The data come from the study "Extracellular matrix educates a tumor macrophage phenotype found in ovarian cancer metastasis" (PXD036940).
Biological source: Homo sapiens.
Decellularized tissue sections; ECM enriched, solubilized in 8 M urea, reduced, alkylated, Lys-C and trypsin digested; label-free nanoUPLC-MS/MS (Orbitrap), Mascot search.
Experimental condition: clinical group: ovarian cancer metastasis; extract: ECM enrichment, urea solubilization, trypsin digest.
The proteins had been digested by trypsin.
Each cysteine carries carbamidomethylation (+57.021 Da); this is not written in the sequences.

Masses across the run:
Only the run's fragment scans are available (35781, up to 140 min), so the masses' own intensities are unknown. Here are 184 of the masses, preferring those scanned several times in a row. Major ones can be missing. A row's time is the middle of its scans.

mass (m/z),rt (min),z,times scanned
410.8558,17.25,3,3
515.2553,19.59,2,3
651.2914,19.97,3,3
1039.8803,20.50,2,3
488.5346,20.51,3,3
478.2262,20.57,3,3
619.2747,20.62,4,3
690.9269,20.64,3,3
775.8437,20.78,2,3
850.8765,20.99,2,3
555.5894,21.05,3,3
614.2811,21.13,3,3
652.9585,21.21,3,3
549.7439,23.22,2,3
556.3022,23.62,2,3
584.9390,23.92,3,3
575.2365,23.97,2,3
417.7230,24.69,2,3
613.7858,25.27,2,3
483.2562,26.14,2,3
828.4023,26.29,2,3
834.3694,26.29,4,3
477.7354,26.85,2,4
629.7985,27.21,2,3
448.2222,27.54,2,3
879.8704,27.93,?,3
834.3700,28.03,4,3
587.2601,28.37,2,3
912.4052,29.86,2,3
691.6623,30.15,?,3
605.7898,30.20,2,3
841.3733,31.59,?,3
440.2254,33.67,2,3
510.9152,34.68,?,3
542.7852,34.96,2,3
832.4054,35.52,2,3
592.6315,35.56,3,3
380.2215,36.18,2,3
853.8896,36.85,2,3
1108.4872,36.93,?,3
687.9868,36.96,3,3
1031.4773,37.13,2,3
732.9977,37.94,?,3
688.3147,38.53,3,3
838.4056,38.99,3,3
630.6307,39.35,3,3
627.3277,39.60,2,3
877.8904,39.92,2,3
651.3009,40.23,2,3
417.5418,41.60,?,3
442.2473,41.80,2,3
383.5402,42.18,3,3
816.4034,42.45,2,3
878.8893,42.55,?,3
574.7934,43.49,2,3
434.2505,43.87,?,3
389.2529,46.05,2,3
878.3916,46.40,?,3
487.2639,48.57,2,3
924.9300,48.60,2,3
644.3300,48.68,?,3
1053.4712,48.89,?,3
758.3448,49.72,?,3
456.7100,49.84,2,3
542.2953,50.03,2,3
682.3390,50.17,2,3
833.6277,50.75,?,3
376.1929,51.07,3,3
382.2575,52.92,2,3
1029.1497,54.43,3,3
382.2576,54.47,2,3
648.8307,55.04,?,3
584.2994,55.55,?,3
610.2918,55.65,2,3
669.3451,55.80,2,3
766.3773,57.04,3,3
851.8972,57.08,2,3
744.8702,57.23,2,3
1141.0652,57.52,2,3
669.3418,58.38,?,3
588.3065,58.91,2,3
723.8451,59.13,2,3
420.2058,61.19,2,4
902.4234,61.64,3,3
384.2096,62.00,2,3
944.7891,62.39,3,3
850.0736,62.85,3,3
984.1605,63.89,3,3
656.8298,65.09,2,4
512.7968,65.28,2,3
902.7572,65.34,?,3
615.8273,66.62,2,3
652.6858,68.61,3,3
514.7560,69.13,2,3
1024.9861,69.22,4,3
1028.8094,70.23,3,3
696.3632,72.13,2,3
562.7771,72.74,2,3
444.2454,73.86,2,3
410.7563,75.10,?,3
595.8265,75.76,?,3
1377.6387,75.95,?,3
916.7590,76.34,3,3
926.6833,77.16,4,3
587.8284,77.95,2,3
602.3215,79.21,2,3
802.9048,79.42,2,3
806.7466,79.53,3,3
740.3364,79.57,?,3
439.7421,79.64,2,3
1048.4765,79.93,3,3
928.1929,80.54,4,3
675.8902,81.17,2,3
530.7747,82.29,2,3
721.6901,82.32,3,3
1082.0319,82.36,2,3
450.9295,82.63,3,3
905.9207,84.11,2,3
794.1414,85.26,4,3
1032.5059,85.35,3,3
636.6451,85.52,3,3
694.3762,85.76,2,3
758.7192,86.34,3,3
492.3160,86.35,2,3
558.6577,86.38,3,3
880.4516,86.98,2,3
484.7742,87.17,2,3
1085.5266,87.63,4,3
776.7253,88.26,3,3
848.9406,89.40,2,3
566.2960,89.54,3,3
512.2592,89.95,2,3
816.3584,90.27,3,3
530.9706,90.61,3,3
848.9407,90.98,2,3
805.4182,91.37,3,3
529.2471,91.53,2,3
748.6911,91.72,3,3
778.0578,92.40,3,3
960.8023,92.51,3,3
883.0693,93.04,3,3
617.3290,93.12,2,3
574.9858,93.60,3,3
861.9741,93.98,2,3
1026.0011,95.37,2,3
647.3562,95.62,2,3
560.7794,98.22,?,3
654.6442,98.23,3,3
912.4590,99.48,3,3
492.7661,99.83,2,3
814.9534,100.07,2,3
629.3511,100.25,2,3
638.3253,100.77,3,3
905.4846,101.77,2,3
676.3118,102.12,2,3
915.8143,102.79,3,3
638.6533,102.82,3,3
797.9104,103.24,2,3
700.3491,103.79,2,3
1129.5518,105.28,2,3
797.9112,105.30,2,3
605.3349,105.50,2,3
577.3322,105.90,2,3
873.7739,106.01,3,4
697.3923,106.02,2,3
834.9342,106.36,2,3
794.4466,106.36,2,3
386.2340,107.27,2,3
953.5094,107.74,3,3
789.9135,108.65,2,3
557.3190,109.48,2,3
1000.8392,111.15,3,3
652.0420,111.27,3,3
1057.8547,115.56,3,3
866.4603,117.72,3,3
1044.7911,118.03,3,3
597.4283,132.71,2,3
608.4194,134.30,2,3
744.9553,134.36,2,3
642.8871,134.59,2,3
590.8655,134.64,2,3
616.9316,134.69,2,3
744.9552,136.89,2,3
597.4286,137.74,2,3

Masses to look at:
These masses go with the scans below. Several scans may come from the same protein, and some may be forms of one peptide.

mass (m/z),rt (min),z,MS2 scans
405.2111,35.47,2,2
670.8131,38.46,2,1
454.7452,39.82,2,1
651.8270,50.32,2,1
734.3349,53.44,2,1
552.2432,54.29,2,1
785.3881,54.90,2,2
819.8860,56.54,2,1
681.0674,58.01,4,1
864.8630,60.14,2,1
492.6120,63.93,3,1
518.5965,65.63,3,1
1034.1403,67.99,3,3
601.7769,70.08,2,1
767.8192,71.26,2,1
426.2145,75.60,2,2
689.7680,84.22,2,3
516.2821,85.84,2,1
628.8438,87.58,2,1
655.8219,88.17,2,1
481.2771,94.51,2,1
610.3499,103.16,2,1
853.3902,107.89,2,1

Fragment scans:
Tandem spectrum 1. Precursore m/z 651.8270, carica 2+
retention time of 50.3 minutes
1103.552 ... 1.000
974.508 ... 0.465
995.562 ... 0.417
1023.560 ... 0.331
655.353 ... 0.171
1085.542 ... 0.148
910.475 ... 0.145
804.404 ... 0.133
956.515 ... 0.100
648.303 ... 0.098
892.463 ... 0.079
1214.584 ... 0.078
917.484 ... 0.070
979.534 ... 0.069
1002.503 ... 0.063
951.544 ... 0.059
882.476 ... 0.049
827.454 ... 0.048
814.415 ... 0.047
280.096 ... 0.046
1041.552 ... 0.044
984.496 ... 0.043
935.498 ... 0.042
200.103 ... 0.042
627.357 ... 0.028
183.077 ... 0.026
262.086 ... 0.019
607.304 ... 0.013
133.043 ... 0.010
Proposed peptides:
  AQEGLRPGTLCT (confidence 0.99)
Identified fragments:
mz,ion
280.096,y2
648.303,y6
804.404,y7
917.484,y8
974.508,y9
1103.552,y10
200.103,b2
655.353,b6
910.475,b9
1023.560,b10
262.086,y2-H2O
1085.542,y10-H2O
1214.584,y11-NH3
607.304,y11-H2O(2+)
183.077,b2-NH3
892.463,b9-H2O
627.357,a6
882.476,a9
995.562,a10
133.043,Imm-C(cam)

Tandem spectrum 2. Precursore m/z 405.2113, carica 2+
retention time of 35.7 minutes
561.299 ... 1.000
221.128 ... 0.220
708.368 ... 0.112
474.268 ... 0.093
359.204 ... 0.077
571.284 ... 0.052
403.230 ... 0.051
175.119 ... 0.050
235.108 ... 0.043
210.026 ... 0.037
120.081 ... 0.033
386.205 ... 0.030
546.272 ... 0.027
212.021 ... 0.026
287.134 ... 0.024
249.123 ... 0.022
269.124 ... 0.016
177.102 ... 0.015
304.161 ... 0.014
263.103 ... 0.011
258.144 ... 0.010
Proposed peptides:
  TFSAVER (confidence 0.99)
Identified fragments:
mz,ion
175.119,y1
304.161,y2
403.230,y3
474.268,y4
561.299,y5
708.368,y6
249.123,b2
287.134,y2-NH3
386.205,y3-NH3
221.128,a2
235.108,internal-FS
258.144,internal-SAV
120.081,Imm-F

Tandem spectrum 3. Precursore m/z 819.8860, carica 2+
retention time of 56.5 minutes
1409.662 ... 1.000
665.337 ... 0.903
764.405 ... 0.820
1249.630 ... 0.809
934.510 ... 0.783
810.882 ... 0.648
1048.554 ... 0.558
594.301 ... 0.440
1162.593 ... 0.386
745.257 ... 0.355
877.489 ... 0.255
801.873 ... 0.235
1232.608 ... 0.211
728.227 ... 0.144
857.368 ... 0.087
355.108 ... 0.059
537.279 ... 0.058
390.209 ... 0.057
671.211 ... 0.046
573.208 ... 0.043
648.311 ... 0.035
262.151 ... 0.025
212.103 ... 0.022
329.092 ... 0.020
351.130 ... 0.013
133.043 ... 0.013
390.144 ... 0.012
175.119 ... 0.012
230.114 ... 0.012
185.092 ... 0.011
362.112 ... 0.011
Proposed peptides:
  QTCSNNGLVAGFQSR (confidence 0.99)
Identified fragments:
mz,ion
175.119,y1
262.151,y2
390.209,y3
537.279,y4
594.301,y5
665.337,y6
764.405,y7
877.489,y8
934.510,y9
1048.554,y10
1162.593,y11
1249.630,y12
1409.662,y13
230.114,b2
390.144,b3
648.311,y6-NH3
1232.608,y12-NH3
212.103,b2-H2O
573.208,b5-H2O
745.257,b7-NH3
810.882,precursor-H2O(2+)
362.112,internal-CSN
133.043,Imm-C(cam)

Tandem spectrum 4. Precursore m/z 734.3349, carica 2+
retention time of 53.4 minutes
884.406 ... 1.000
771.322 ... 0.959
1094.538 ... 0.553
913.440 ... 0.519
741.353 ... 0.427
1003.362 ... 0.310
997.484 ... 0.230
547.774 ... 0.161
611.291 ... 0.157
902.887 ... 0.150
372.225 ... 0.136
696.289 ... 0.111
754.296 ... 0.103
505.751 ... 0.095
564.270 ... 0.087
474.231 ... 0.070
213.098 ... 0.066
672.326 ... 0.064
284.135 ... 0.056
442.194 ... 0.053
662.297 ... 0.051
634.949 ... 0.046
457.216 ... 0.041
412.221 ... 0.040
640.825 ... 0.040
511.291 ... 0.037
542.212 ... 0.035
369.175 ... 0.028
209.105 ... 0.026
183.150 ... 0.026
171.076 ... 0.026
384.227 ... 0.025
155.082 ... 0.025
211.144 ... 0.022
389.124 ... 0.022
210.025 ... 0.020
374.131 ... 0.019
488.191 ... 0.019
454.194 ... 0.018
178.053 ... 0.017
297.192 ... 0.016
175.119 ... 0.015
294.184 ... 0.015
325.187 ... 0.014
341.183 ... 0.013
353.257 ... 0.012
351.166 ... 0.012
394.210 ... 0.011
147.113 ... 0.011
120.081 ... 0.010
Proposed peptides:
  GDSGGPLLCNNVAHG (confidence 0.99)
Identified fragments:
mz,ion
213.098,y2
284.135,y3
611.291,y6
771.322,y7
884.406,y8
997.484,y9
1094.538,y10
547.774,y10(2+)
374.131,b5
754.296,y7-NH3
155.082,internal-GP
183.150,internal-PL-CO
209.105,internal-AH
211.144,internal-PL
325.187,internal-GGPL
389.124,internal-CNN
488.191,internal-CNNV

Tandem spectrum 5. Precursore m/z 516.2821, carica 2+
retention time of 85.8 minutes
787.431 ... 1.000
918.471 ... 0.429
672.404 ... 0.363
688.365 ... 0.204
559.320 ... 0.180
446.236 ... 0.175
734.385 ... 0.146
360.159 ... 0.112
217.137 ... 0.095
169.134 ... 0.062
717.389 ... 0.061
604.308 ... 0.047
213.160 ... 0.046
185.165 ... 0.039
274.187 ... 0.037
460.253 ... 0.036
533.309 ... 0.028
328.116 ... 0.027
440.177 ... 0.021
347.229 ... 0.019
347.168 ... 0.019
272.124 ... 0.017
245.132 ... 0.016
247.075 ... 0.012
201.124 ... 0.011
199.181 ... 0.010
Proposed peptides:
  IMDLLGDRV (confidence 0.99)
Identified fragments:
mz,ion
274.187,y2
446.236,y4
559.320,y5
672.404,y6
787.431,y7
918.471,y8
245.132,b2
360.159,b3
217.137,a2
247.075,internal-MD

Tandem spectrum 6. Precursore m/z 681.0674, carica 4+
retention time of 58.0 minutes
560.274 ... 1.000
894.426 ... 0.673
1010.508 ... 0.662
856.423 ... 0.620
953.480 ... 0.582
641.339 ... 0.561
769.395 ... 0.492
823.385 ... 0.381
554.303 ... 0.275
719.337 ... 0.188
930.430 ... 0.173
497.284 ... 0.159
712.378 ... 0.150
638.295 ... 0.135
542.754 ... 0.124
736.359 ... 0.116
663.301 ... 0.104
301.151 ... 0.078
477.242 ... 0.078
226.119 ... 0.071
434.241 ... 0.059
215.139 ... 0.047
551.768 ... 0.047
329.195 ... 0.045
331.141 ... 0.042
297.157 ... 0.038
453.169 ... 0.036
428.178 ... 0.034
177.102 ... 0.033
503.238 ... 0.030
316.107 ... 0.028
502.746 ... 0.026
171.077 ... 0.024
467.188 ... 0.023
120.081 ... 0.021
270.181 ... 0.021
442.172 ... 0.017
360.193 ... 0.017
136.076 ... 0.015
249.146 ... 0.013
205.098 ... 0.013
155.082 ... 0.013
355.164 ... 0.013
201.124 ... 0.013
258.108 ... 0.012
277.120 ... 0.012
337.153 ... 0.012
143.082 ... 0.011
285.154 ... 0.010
Proposed peptides:
  GFSGLQGP(+15.99)P(+15.99)GPP(+15.99)GSP(+15.99)GEQGPSGASGPAGPR (confidence 0.35)
  another sequence or form (confidence 0.65)
Identified fragments:
mz,ion
329.195,y3
497.284,y5
249.146,y5(2+)
554.303,y6
641.339,y7
712.378,y8
769.395,y9
856.423,y10
953.480,y11
477.242,y11(2+)
1010.508,y12
719.337,y16(2+)
205.098,b2
930.430,b10
331.141,b4-H2O
177.102,a2
143.082,internal-GP(+15.99)-CO
155.082,internal-GP
171.077,internal-GP(+15.99)
226.119,internal-GPA
258.108,internal-EQ
355.164,internal-PP(+15.99)GS
428.178,internal-P(+15.99)GEQ
120.081,Imm-F

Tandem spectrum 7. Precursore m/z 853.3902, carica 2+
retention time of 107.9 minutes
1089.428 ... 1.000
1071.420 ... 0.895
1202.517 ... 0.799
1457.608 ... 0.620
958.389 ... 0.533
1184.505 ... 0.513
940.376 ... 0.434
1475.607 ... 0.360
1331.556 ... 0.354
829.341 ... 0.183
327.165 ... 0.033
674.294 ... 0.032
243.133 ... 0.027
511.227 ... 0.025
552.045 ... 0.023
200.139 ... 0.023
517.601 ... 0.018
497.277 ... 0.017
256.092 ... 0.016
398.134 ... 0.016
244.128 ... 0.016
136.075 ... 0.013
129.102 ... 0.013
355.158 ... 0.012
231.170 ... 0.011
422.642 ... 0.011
Proposed peptides:
  EGNDLYHEMIESGVI (confidence 0.85)
  another sequence or form (confidence 0.15)
Identified fragments:
mz,ion
231.170,y2
829.341,b7
958.389,b8
1089.428,b9
1202.517,b10
1331.556,b11
1475.607,b13
398.134,b4-H2O
940.376,b8-H2O
1071.420,b9-H2O
1184.505,b10-H2O
1457.608,b13-H2O
243.133,internal-IE
244.128,internal-SGV
136.075,Imm-Y

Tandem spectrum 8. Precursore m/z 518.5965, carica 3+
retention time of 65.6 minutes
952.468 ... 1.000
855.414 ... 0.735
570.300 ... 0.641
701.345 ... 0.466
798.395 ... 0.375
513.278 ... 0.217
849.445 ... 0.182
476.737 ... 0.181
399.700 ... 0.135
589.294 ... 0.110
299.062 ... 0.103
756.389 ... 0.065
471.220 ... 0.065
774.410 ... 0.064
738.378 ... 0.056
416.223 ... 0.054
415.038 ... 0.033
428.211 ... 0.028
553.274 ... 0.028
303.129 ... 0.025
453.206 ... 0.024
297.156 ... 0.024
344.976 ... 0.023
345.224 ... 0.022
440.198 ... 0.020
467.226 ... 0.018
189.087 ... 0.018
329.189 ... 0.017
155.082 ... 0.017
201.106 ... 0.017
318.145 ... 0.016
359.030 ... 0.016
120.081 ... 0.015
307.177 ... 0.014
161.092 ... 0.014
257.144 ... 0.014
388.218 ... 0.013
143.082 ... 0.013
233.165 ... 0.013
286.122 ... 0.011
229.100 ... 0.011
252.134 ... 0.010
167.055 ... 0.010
Proposed peptides:
  STGGISVPGPMGPSGPR (confidence 0.99)
Identified fragments:
mz,ion
416.223,y4
513.278,y5
257.144,y5(2+)
570.300,y6
701.345,y7
798.395,y8
399.700,y8(2+)
855.414,y9
428.211,y9(2+)
952.468,y10
476.737,y10(2+)
189.087,b2
303.129,b4
756.389,b9
553.274,y6-NH3
738.378,b9-H2O
161.092,a2
155.082,internal-PG
201.106,internal-PM-CO
229.100,internal-PM
252.134,internal-PGP
286.122,internal-GPM
440.198,internal-PGPMG

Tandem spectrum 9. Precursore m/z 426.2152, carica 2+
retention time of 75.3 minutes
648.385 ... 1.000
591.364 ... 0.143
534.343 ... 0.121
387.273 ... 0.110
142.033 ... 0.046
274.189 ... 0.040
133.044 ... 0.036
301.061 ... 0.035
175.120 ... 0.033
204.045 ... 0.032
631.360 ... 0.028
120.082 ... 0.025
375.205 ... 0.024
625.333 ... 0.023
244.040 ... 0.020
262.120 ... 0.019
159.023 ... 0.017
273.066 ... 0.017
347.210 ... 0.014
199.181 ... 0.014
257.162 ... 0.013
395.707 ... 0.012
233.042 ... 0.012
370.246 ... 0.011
Proposed peptides:
  (+43.01)-CGGFLVR (confidence 0.90)
Identified fragments:
mz,ion
175.120,y1
274.189,y2
387.273,y3
534.343,y4
591.364,y5
648.385,y6
204.045,b1
257.162,y2-NH3
370.246,y3-NH3
631.360,y6-NH3
262.120,internal-GGF
375.205,internal-GGFL
120.082,Imm-F
133.044,Imm-C(cam)

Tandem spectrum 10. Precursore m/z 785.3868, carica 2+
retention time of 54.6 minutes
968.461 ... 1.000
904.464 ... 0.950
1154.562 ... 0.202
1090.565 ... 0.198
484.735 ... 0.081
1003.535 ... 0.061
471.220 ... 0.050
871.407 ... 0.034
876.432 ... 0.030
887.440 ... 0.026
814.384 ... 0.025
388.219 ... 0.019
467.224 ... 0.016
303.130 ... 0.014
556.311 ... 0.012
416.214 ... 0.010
Proposed peptides:
  STGGISVPGPM(+15.99)GPSGPR (confidence 0.20)
  STGGISVPGP(+15.99)MGPSGPR (confidence 0.05)
  STGGISVPGPMGP(+15.99)SGPR (confidence 0.05)
  STGGISVPGPMGPSGP(+15.99)R (confidence 0.05)
  another sequence or form (confidence 0.65)
Too few site-determining ions to place the modification firmly.
Identified fragments (first sequence):
mz,ion
814.384,y8
871.407,y9
968.461,y10
484.735,y10(2+)
303.130,b4
416.214,b5
904.464,y10-CH4SO
1003.535,y11-CH4SO
1090.565,y12-CH4SO
388.219,a5

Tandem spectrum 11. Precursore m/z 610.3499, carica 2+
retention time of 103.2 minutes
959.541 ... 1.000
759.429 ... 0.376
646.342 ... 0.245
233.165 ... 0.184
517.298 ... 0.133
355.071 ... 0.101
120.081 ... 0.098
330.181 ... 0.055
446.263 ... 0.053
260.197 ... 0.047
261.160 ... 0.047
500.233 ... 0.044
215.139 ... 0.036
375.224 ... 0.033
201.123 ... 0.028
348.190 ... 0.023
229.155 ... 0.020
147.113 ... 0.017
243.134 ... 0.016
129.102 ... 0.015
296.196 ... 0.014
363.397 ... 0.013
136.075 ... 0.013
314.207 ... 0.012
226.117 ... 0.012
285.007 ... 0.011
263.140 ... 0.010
Proposed peptides:
  FLSLLEAADLK (confidence 0.99)
Identified fragments:
mz,ion
147.113,y1
260.197,y2
375.224,y3
446.263,y4
517.298,y5
646.342,y6
759.429,y7
959.541,y9
261.160,b2
348.190,b3
129.102,y1-H2O
330.181,b3-H2O
233.165,a2
201.123,internal-LS
215.139,internal-LE-CO
243.134,internal-LE
296.196,internal-LSL-H2O
314.207,internal-LSL
120.081,Imm-F

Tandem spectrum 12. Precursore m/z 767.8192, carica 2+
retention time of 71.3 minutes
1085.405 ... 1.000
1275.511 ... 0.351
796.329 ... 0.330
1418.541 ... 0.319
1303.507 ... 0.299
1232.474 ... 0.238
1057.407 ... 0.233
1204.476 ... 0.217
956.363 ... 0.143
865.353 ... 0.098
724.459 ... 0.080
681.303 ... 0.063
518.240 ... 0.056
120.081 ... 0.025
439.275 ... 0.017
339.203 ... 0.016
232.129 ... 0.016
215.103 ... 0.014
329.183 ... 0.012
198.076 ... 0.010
Proposed peptides:
  RMTEYDCEFANV (confidence 0.99)
Identified fragments:
mz,ion
232.129,y2
518.240,b4
681.303,b5
796.329,b6
956.363,b7
1085.405,b8
1232.474,b9
1303.507,b10
215.103,y2-NH3
1057.407,a8
1204.476,a9
1275.511,a10
120.081,Imm-F

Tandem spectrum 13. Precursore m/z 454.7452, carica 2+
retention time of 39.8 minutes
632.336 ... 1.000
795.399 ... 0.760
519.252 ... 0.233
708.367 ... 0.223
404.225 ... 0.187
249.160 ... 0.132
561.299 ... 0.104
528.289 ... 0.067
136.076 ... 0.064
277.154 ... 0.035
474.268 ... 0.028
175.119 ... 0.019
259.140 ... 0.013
Proposed peptides:
  IYIDQTR (confidence 0.98)
Identified fragments:
mz,ion
175.119,y1
404.225,y3
519.252,y4
632.336,y5
795.399,y6
277.154,b2
249.160,a2
136.076,Imm-Y

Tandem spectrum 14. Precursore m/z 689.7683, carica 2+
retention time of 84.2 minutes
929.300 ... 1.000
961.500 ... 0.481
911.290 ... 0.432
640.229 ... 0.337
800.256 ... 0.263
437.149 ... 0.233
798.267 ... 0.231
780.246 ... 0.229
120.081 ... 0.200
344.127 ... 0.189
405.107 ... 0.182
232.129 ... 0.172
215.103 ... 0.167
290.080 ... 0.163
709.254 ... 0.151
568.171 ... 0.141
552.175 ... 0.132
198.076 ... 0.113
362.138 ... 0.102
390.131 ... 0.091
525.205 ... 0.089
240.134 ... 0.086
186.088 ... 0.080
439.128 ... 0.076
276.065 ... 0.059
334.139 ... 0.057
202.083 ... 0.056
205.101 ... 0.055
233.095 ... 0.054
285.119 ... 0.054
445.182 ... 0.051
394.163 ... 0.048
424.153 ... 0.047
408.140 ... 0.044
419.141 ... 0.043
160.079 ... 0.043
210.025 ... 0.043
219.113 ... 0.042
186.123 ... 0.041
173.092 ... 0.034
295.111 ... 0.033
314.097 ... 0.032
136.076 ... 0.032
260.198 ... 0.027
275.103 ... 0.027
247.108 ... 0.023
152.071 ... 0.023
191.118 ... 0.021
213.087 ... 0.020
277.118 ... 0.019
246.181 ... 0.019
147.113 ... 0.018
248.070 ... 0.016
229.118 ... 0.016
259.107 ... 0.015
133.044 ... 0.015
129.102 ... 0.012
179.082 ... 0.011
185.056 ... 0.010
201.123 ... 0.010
Relative to scan 12, the neutral mass is about 156.10 Da lighter. Recurring here: that scan's y2. Moved by the same mass: that scan's b4 to 362.138 (b3 here), b5 to 525.205 (b4 here), b6 to 640.229 (b5 here), b7 to 800.256 (b6 here), b8 to 929.300 (b7 here).
Proposed peptides:
  MTEYDCEFANV (confidence 0.99)
Identified fragments:
mz,ion
232.129,y2
233.095,b2
362.138,b3
525.205,b4
640.229,b5
800.256,b6
929.300,b7
215.103,y2-NH3
344.127,b3-H2O
911.290,b7-H2O
205.101,a2
334.139,a3
186.088,internal-AN
191.118,internal-FA-CO
219.113,internal-FA
248.070,internal-DC-CO
259.107,internal-EF-H2O
276.065,internal-DC
277.118,internal-EF
290.080,internal-CE
390.131,internal-EYD-H2O
394.163,internal-TEY
405.107,internal-DCE
408.140,internal-EYD
419.141,internal-CEF-H2O
437.149,internal-CEF
439.128,internal-YDC
552.175,internal-DCEF
568.171,internal-EYDC
120.081,Imm-F
133.044,Imm-C(cam)
136.076,Imm-Y

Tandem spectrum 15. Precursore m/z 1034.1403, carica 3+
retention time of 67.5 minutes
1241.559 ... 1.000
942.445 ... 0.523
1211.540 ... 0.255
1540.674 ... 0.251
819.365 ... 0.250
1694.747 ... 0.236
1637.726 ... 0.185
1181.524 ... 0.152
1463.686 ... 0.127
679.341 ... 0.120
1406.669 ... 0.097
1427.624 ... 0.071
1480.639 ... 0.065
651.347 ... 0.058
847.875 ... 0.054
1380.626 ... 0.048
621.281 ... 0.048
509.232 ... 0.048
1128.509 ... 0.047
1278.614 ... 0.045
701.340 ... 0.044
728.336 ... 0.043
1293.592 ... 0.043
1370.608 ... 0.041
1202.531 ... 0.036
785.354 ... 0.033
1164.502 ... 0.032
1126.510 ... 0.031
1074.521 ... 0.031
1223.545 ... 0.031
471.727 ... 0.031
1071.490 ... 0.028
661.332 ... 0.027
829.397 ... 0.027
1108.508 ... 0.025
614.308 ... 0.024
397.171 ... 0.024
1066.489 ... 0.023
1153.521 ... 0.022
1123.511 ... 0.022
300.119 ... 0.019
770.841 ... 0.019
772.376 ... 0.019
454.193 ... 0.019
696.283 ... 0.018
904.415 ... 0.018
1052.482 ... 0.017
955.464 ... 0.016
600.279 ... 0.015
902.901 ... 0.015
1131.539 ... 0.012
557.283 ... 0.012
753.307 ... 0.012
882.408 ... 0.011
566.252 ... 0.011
Proposed peptides:
  GLP(+15.99)GPP(+15.99)GAP(+15.99)GPQGFQGPP(+15.99)GEP(+15.99)GEP(+15.99)GASGPMGPR (confidence 0.70)
  another sequence or form (confidence 0.30)
Identified fragments:
mz,ion
557.283,y5
614.308,y6
701.340,y7
772.376,y8
829.397,y9
942.445,y10
471.727,y10(2+)
1071.490,y11
1128.509,y12
1241.559,y13
621.281,y13(2+)
1370.608,y14
1427.624,y15
1540.674,y16
770.841,y16(2+)
1637.726,y17
819.365,y17(2+)
1694.747,y18
847.875,y18(2+)
1126.510,y23(2+)
1211.540,y25(2+)
1380.626,y29(2+)
679.341,b8
1074.521,b12
1131.539,b13
1278.614,b14
1406.669,b15
1463.686,b16
1223.545,y13-H2O
902.901,y19-H2O(2+)
1202.531,y25-H2O(2+)
661.332,b8-H2O
651.347,a8
300.119,internal-P(+15.99)GE
397.171,internal-PP(+15.99)GE
509.232,internal-P(+15.99)GPP(+15.99)GA
600.279,internal-P(+15.99)GPQGF

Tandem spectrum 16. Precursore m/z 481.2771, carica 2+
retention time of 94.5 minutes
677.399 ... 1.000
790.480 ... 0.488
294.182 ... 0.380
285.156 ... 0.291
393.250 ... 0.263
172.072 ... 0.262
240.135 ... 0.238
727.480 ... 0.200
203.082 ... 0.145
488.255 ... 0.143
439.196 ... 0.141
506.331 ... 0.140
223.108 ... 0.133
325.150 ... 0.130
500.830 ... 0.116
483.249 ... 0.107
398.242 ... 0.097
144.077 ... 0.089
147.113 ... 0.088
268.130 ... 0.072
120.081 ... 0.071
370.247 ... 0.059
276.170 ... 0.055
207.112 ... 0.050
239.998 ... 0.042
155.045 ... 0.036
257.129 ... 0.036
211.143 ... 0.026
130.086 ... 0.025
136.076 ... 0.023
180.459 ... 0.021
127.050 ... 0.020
Proposed peptides:
  NGLGINVFK (confidence 0.98)
Identified fragments:
mz,ion
147.113,y1
294.182,y2
393.250,y3
677.399,y6
790.480,y7
172.072,b2
285.156,b3
130.086,y1-NH3
276.170,y2-H2O
155.045,b2-NH3
268.130,b3-NH3
325.150,b4-NH3
144.077,a2
398.242,internal-LGIN
120.081,Imm-F

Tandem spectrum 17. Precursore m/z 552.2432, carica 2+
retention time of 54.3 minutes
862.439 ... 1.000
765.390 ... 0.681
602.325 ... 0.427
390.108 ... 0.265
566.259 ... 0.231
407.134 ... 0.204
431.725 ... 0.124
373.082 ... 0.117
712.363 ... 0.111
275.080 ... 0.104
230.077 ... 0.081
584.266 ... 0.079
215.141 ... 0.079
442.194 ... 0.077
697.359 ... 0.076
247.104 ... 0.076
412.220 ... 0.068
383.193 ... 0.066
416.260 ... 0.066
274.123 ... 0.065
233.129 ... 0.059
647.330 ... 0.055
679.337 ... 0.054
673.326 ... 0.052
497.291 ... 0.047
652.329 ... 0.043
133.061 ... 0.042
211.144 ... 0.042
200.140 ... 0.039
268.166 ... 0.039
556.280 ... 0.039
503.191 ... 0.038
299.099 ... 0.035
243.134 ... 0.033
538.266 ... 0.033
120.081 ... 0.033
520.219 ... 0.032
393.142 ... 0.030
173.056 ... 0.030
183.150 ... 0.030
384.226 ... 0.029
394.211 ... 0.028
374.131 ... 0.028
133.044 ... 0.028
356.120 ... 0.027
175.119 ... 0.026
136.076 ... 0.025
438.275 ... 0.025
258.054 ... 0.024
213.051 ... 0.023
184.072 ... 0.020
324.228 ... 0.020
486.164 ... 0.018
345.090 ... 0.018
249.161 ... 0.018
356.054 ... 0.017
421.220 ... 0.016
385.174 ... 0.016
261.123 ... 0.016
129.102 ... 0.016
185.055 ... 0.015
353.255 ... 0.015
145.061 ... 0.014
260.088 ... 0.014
Compared with scan 4, this peptide measures about 364.18 Da lighter. Shared peaks include that scan's b5. Shifted by that mass: scan 4's y6 to 247.104 (y2 here), y7 to 407.134 (y3 here), y8 to 520.219 (y4 here).
Proposed peptides:
  GDSGGPLLCNN (confidence 0.99)
Identified fragments:
mz,ion
133.061,y1
247.104,y2
407.134,y3
520.219,y4
173.056,b2
260.088,b3
374.131,b5
584.266,b7
697.359,b8
230.077,y2-NH3
390.108,y3-NH3
503.191,y4-NH3
299.099,b4-H2O
356.120,b5-H2O
566.259,b7-H2O
679.337,b8-H2O
145.061,a2
268.166,internal-GPL
324.228,internal-PLL
133.044,Imm-C(cam)

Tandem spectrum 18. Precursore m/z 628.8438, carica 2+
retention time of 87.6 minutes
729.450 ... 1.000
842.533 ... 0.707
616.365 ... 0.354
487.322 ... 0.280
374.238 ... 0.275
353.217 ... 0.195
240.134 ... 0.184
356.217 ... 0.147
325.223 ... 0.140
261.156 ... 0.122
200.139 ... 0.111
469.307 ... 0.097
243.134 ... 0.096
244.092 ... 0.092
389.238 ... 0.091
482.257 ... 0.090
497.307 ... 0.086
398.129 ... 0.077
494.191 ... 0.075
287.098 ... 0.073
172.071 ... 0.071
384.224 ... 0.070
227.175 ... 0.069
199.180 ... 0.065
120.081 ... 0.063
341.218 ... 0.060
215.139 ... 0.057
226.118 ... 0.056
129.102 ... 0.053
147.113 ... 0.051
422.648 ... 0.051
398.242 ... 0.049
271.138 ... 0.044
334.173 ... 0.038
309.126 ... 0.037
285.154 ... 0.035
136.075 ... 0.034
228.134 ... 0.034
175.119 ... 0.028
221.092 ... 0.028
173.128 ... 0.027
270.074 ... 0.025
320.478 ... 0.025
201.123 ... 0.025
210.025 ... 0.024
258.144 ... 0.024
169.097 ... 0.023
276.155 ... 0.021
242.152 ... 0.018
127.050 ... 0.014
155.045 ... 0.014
Proposed peptides:
  GNDQLLEILNK (confidence 0.99)
Identified fragments:
mz,ion
147.113,y1
261.156,y2
374.238,y3
487.322,y4
616.365,y5
729.450,y6
842.533,y7
172.071,b2
287.098,b3
129.102,y1-H2O
155.045,b2-NH3
270.074,b3-NH3
398.129,b4-NH3
199.180,internal-LL-CO
200.139,internal-LN-CO
215.139,internal-LE-CO
227.175,internal-LL
228.134,internal-LN
242.152,internal-QL
243.134,internal-LE
244.092,internal-DQ
341.218,internal-ILN
356.217,internal-LLE

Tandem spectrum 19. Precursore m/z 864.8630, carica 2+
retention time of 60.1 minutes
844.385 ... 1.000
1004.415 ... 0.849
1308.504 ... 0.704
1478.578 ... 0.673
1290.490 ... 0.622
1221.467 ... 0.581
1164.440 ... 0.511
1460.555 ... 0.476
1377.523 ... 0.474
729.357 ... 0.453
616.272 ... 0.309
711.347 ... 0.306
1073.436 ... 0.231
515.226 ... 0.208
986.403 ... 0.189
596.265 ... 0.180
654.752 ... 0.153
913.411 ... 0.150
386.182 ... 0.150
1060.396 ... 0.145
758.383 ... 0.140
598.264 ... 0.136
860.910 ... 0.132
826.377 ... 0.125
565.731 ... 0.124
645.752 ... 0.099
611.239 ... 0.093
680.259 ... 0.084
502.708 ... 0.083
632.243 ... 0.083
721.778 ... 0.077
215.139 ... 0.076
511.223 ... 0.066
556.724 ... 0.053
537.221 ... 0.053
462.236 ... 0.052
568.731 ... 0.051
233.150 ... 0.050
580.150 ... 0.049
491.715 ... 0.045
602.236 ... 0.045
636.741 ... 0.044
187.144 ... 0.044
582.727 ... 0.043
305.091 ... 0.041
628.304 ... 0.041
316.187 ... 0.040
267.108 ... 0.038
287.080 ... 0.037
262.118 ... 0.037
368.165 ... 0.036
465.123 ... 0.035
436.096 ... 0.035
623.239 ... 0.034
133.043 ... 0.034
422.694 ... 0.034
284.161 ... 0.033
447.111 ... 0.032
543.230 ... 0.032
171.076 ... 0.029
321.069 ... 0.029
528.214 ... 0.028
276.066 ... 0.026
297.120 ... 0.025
Proposed peptides:
  TFHETLDCCGSSTLT (confidence 0.99)
Identified fragments:
mz,ion
233.150,y2
386.182,b3
515.226,b4
616.272,b5
729.357,b6
844.385,b7
422.694,b7(2+)
1004.415,b8
502.708,b8(2+)
1164.440,b9
582.727,b9(2+)
1221.467,b10
611.239,b10(2+)
1308.504,b11
654.752,b11(2+)
215.139,y2-H2O
316.187,y3-H2O
598.264,b5-H2O
711.347,b6-H2O
826.377,b7-H2O
986.403,b8-H2O
602.236,b10-H2O(2+)
1290.490,b11-H2O
645.752,b11-H2O(2+)
1377.523,b12-H2O
1478.578,b13-H2O
267.108,internal-HE
276.066,internal-DC
287.080,internal-CGS-H2O
305.091,internal-CGS
321.069,internal-CC
436.096,internal-DCC
465.123,internal-CCGS
133.043,Imm-C(cam)

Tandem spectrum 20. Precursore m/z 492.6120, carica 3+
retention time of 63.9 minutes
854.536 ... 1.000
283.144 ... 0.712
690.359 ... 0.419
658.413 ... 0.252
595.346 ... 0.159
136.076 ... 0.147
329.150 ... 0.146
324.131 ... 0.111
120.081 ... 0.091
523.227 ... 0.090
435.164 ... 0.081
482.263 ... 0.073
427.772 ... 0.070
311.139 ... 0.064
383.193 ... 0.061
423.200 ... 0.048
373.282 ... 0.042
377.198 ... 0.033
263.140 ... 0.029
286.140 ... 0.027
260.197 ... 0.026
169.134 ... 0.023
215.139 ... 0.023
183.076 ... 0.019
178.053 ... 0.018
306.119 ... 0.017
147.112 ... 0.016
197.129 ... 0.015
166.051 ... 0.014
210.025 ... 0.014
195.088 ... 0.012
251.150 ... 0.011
Proposed peptides:
  AQEGHVPVADVLIK (confidence 0.99)
Identified fragments:
mz,ion
147.112,y1
260.197,y2
373.282,y3
658.413,y6
854.536,y8
427.772,y8(2+)
329.150,b3
523.227,b5
183.076,b2-NH3
311.139,b3-H2O
169.134,internal-VP-CO
195.088,internal-GH
197.129,internal-VP
286.140,internal-VAD
306.119,internal-EGH-H2O
324.131,internal-EGH
383.193,internal-PVAD
423.200,internal-EGHV
482.263,internal-PVADV
595.346,internal-PVADVL

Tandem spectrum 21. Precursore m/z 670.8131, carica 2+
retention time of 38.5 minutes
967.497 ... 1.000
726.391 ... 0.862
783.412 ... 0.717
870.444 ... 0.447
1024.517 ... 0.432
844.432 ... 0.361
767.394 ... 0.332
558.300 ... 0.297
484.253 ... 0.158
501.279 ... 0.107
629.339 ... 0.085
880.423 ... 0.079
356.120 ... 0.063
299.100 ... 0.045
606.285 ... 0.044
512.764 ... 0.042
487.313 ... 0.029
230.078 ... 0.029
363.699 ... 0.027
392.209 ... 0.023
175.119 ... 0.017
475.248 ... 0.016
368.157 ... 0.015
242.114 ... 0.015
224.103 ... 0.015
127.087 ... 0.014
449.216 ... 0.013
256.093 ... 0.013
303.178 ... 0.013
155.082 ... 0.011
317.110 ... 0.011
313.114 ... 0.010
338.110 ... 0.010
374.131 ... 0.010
Proposed peptides:
  (+43.01)-GESGPSGPAGPTGAR (confidence 0.85)
  another sequence or form (confidence 0.15)
Identified fragments:
mz,ion
175.119,y1
303.178,y3
501.279,y5
558.300,y6
629.339,y7
726.391,y8
363.699,y8(2+)
783.412,y9
392.209,y9(2+)
870.444,y10
967.497,y11
484.253,y11(2+)
1024.517,y12
512.764,y12(2+)
230.078,b2
317.110,b3
374.131,b4
475.248,y11-H2O(2+)
299.100,b3-H2O
356.120,b4-H2O
127.087,internal-GP-CO
155.082,internal-GP
224.103,internal-SGP-H2O
242.114,internal-SGP

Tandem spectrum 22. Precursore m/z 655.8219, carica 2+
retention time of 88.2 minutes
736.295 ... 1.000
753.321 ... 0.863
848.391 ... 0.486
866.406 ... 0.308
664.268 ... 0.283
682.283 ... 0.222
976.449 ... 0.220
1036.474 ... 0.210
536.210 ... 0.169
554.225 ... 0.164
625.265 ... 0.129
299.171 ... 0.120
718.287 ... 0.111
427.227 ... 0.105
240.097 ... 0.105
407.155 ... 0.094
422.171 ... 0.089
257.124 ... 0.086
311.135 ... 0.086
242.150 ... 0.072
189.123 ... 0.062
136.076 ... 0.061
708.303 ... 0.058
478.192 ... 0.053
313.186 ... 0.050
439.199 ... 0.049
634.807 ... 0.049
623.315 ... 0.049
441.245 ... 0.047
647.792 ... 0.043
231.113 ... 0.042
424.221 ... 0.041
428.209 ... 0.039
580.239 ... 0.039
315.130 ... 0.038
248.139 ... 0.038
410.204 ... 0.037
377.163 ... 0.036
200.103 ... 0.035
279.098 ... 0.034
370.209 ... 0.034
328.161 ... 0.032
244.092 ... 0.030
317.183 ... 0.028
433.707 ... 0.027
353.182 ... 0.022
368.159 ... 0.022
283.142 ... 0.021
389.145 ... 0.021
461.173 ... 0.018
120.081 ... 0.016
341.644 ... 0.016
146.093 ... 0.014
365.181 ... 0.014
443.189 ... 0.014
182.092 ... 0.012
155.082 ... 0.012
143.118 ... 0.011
Proposed peptides:
  QFYDQALQQAV (confidence 0.99)
Identified fragments:
mz,ion
189.123,y2
317.183,y3
439.199,b3
554.225,b4
682.283,b5
753.321,b6
866.406,b7
299.171,y3-H2O
427.227,y4-H2O
422.171,b3-NH3
536.210,b4-H2O
664.268,b5-H2O
736.295,b6-NH3
848.391,b7-H2O
976.449,b8-H2O
248.139,a2
200.103,internal-QA
242.150,internal-LQ
244.092,internal-DQ
257.124,internal-QQ
279.098,internal-YD
313.186,internal-QAL
315.130,internal-DQA
328.161,internal-QQA
370.209,internal-LQQ
407.155,internal-YDQ
441.245,internal-QALQ
478.192,internal-YDQA
120.081,Imm-F
136.076,Imm-Y

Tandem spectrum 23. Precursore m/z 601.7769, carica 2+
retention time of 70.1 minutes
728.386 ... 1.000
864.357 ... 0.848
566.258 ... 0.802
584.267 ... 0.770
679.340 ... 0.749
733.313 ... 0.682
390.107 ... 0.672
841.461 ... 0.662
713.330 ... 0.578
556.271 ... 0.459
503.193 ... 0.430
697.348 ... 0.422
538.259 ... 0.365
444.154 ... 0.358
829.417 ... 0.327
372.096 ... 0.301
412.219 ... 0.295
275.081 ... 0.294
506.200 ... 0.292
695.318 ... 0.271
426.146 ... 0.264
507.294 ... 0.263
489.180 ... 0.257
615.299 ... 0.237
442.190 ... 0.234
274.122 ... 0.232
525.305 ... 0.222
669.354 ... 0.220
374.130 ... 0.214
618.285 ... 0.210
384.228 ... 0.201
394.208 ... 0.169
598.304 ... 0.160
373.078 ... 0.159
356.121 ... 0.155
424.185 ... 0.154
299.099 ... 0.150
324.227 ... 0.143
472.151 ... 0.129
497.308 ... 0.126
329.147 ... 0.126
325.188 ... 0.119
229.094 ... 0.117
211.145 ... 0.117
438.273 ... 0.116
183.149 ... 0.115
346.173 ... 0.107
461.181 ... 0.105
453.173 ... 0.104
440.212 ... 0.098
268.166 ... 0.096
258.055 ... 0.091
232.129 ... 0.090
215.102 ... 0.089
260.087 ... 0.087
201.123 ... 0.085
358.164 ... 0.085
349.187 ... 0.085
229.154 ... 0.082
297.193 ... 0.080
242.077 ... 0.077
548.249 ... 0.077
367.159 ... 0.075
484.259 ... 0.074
Compared with scan 17, the neutral mass is about 99.07 Da heavier. Shared peaks include that scan's b3, b5, b7 and b8. Moved by the same mass: scan 17's y1 to 232.129 (y2 here), y2 to 346.173 (y3 here), y3 to 506.200 (y4 here).
Proposed peptides:
  GDSGGPLLCNNV (confidence 0.99)
Identified fragments:
mz,ion
232.129,y2
346.173,y3
506.200,y4
829.417,y7
260.087,b3
374.130,b5
584.267,b7
697.348,b8
215.102,y2-NH3
329.147,y3-NH3
489.180,y4-NH3
242.077,b3-H2O
299.099,b4-H2O
356.121,b5-H2O
453.173,b6-H2O
566.258,b7-H2O
679.340,b8-H2O
556.271,a7
669.354,a8
268.166,internal-GPL
324.227,internal-PLL
325.188,internal-GGPL
484.259,internal-PLLC
598.304,internal-PLLCN

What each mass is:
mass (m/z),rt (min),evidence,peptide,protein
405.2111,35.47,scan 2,TFSAVER,DPT
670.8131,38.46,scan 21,(+43.01)-GESGPSGPAGPTGAR,COL1A1
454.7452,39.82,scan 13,IYIDQTR,MAOB
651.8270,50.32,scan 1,AQEGLRPGTLCT,CTSG
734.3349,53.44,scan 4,GDSGGPLLCNNVAHG,CTSG
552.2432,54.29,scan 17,GDSGGPLLCNN,CTSG
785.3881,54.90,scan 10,STGGISVPGPM(+15.99)GPSGPR (only a guess),"COL1A1, if the peptide is right"
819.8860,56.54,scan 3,QTCSNNGLVAGFQSR,DPT
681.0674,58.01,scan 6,GFSGLQGP(+15.99)P(+15.99)GPP(+15.99)GSP(+15.99)GEQGPSGASGPAGPR (only a guess),"COL1A1, if the peptide is right"
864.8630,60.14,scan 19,TFHETLDCCGSSTLT,CD81
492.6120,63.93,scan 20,AQEGHVPVADVLIK,ANK1
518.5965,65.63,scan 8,STGGISVPGPMGPSGPR,COL1A1
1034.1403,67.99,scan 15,GLP(+15.99)GPP(+15.99)GAP(+15.99)GPQGFQGPP(+15.99)GEP(+15.99)GEP(+15.99)GASGPMGPR (uncertain),"COL1A1, if the peptide is right"
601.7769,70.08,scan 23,GDSGGPLLCNNV,CTSG
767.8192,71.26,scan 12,RMTEYDCEFANV,DPT
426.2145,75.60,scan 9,(+43.01)-CGGFLVR,CTSG
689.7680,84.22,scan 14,MTEYDCEFANV,DPT
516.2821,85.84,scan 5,IMDLLGDRV,MAOB
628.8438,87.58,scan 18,GNDQLLEILNK,POSTN
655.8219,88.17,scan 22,QFYDQALQQAV,CD81
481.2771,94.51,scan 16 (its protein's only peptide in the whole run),NGLGINVFK,NAMPT (rests on one peptide)
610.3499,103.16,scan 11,FLSLLEAADLK,POSTN
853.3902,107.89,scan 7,EGNDLYHEMIESGVI,ATP5F1B

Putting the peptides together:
- Scans 1, 4, 9, 17 and 23: 5 peptides of Cathepsin G (CTSG, P08311). These scans cover residues 49-55, 132-143 and 199-213 of its 255 residues.
- Scans 2, 3, 12 and 14: 4 peptides of Dermatopontin (DPT, Q07507). These scans cover residues 104-118, 174-180 and 190-201 of its 201 residues.
- Scans 5 and 13: 2 peptides of Amine oxidase [flavin-containing] B (MAOB, P27338). These scans cover residues 221-229 and 236-242 of its 520 residues.
- Scans 8 and 21: 2 peptides of Collagen alpha-1(I) chain (COL1A1, P02452). These scans cover residues 171-187 and 782-796 of its 1464 residues. Scans 6, 10 and 15 may belong here too.
- Scans 11 and 18: 2 peptides of Periostin (POSTN, Q15063). These scans cover residues 512-522 and 636-646 of its 836 residues.
- Scans 19 and 22: 2 peptides of CD81 antigen (CD81, P60033). These scans cover residues 125-135 and 149-163 of its 236 residues.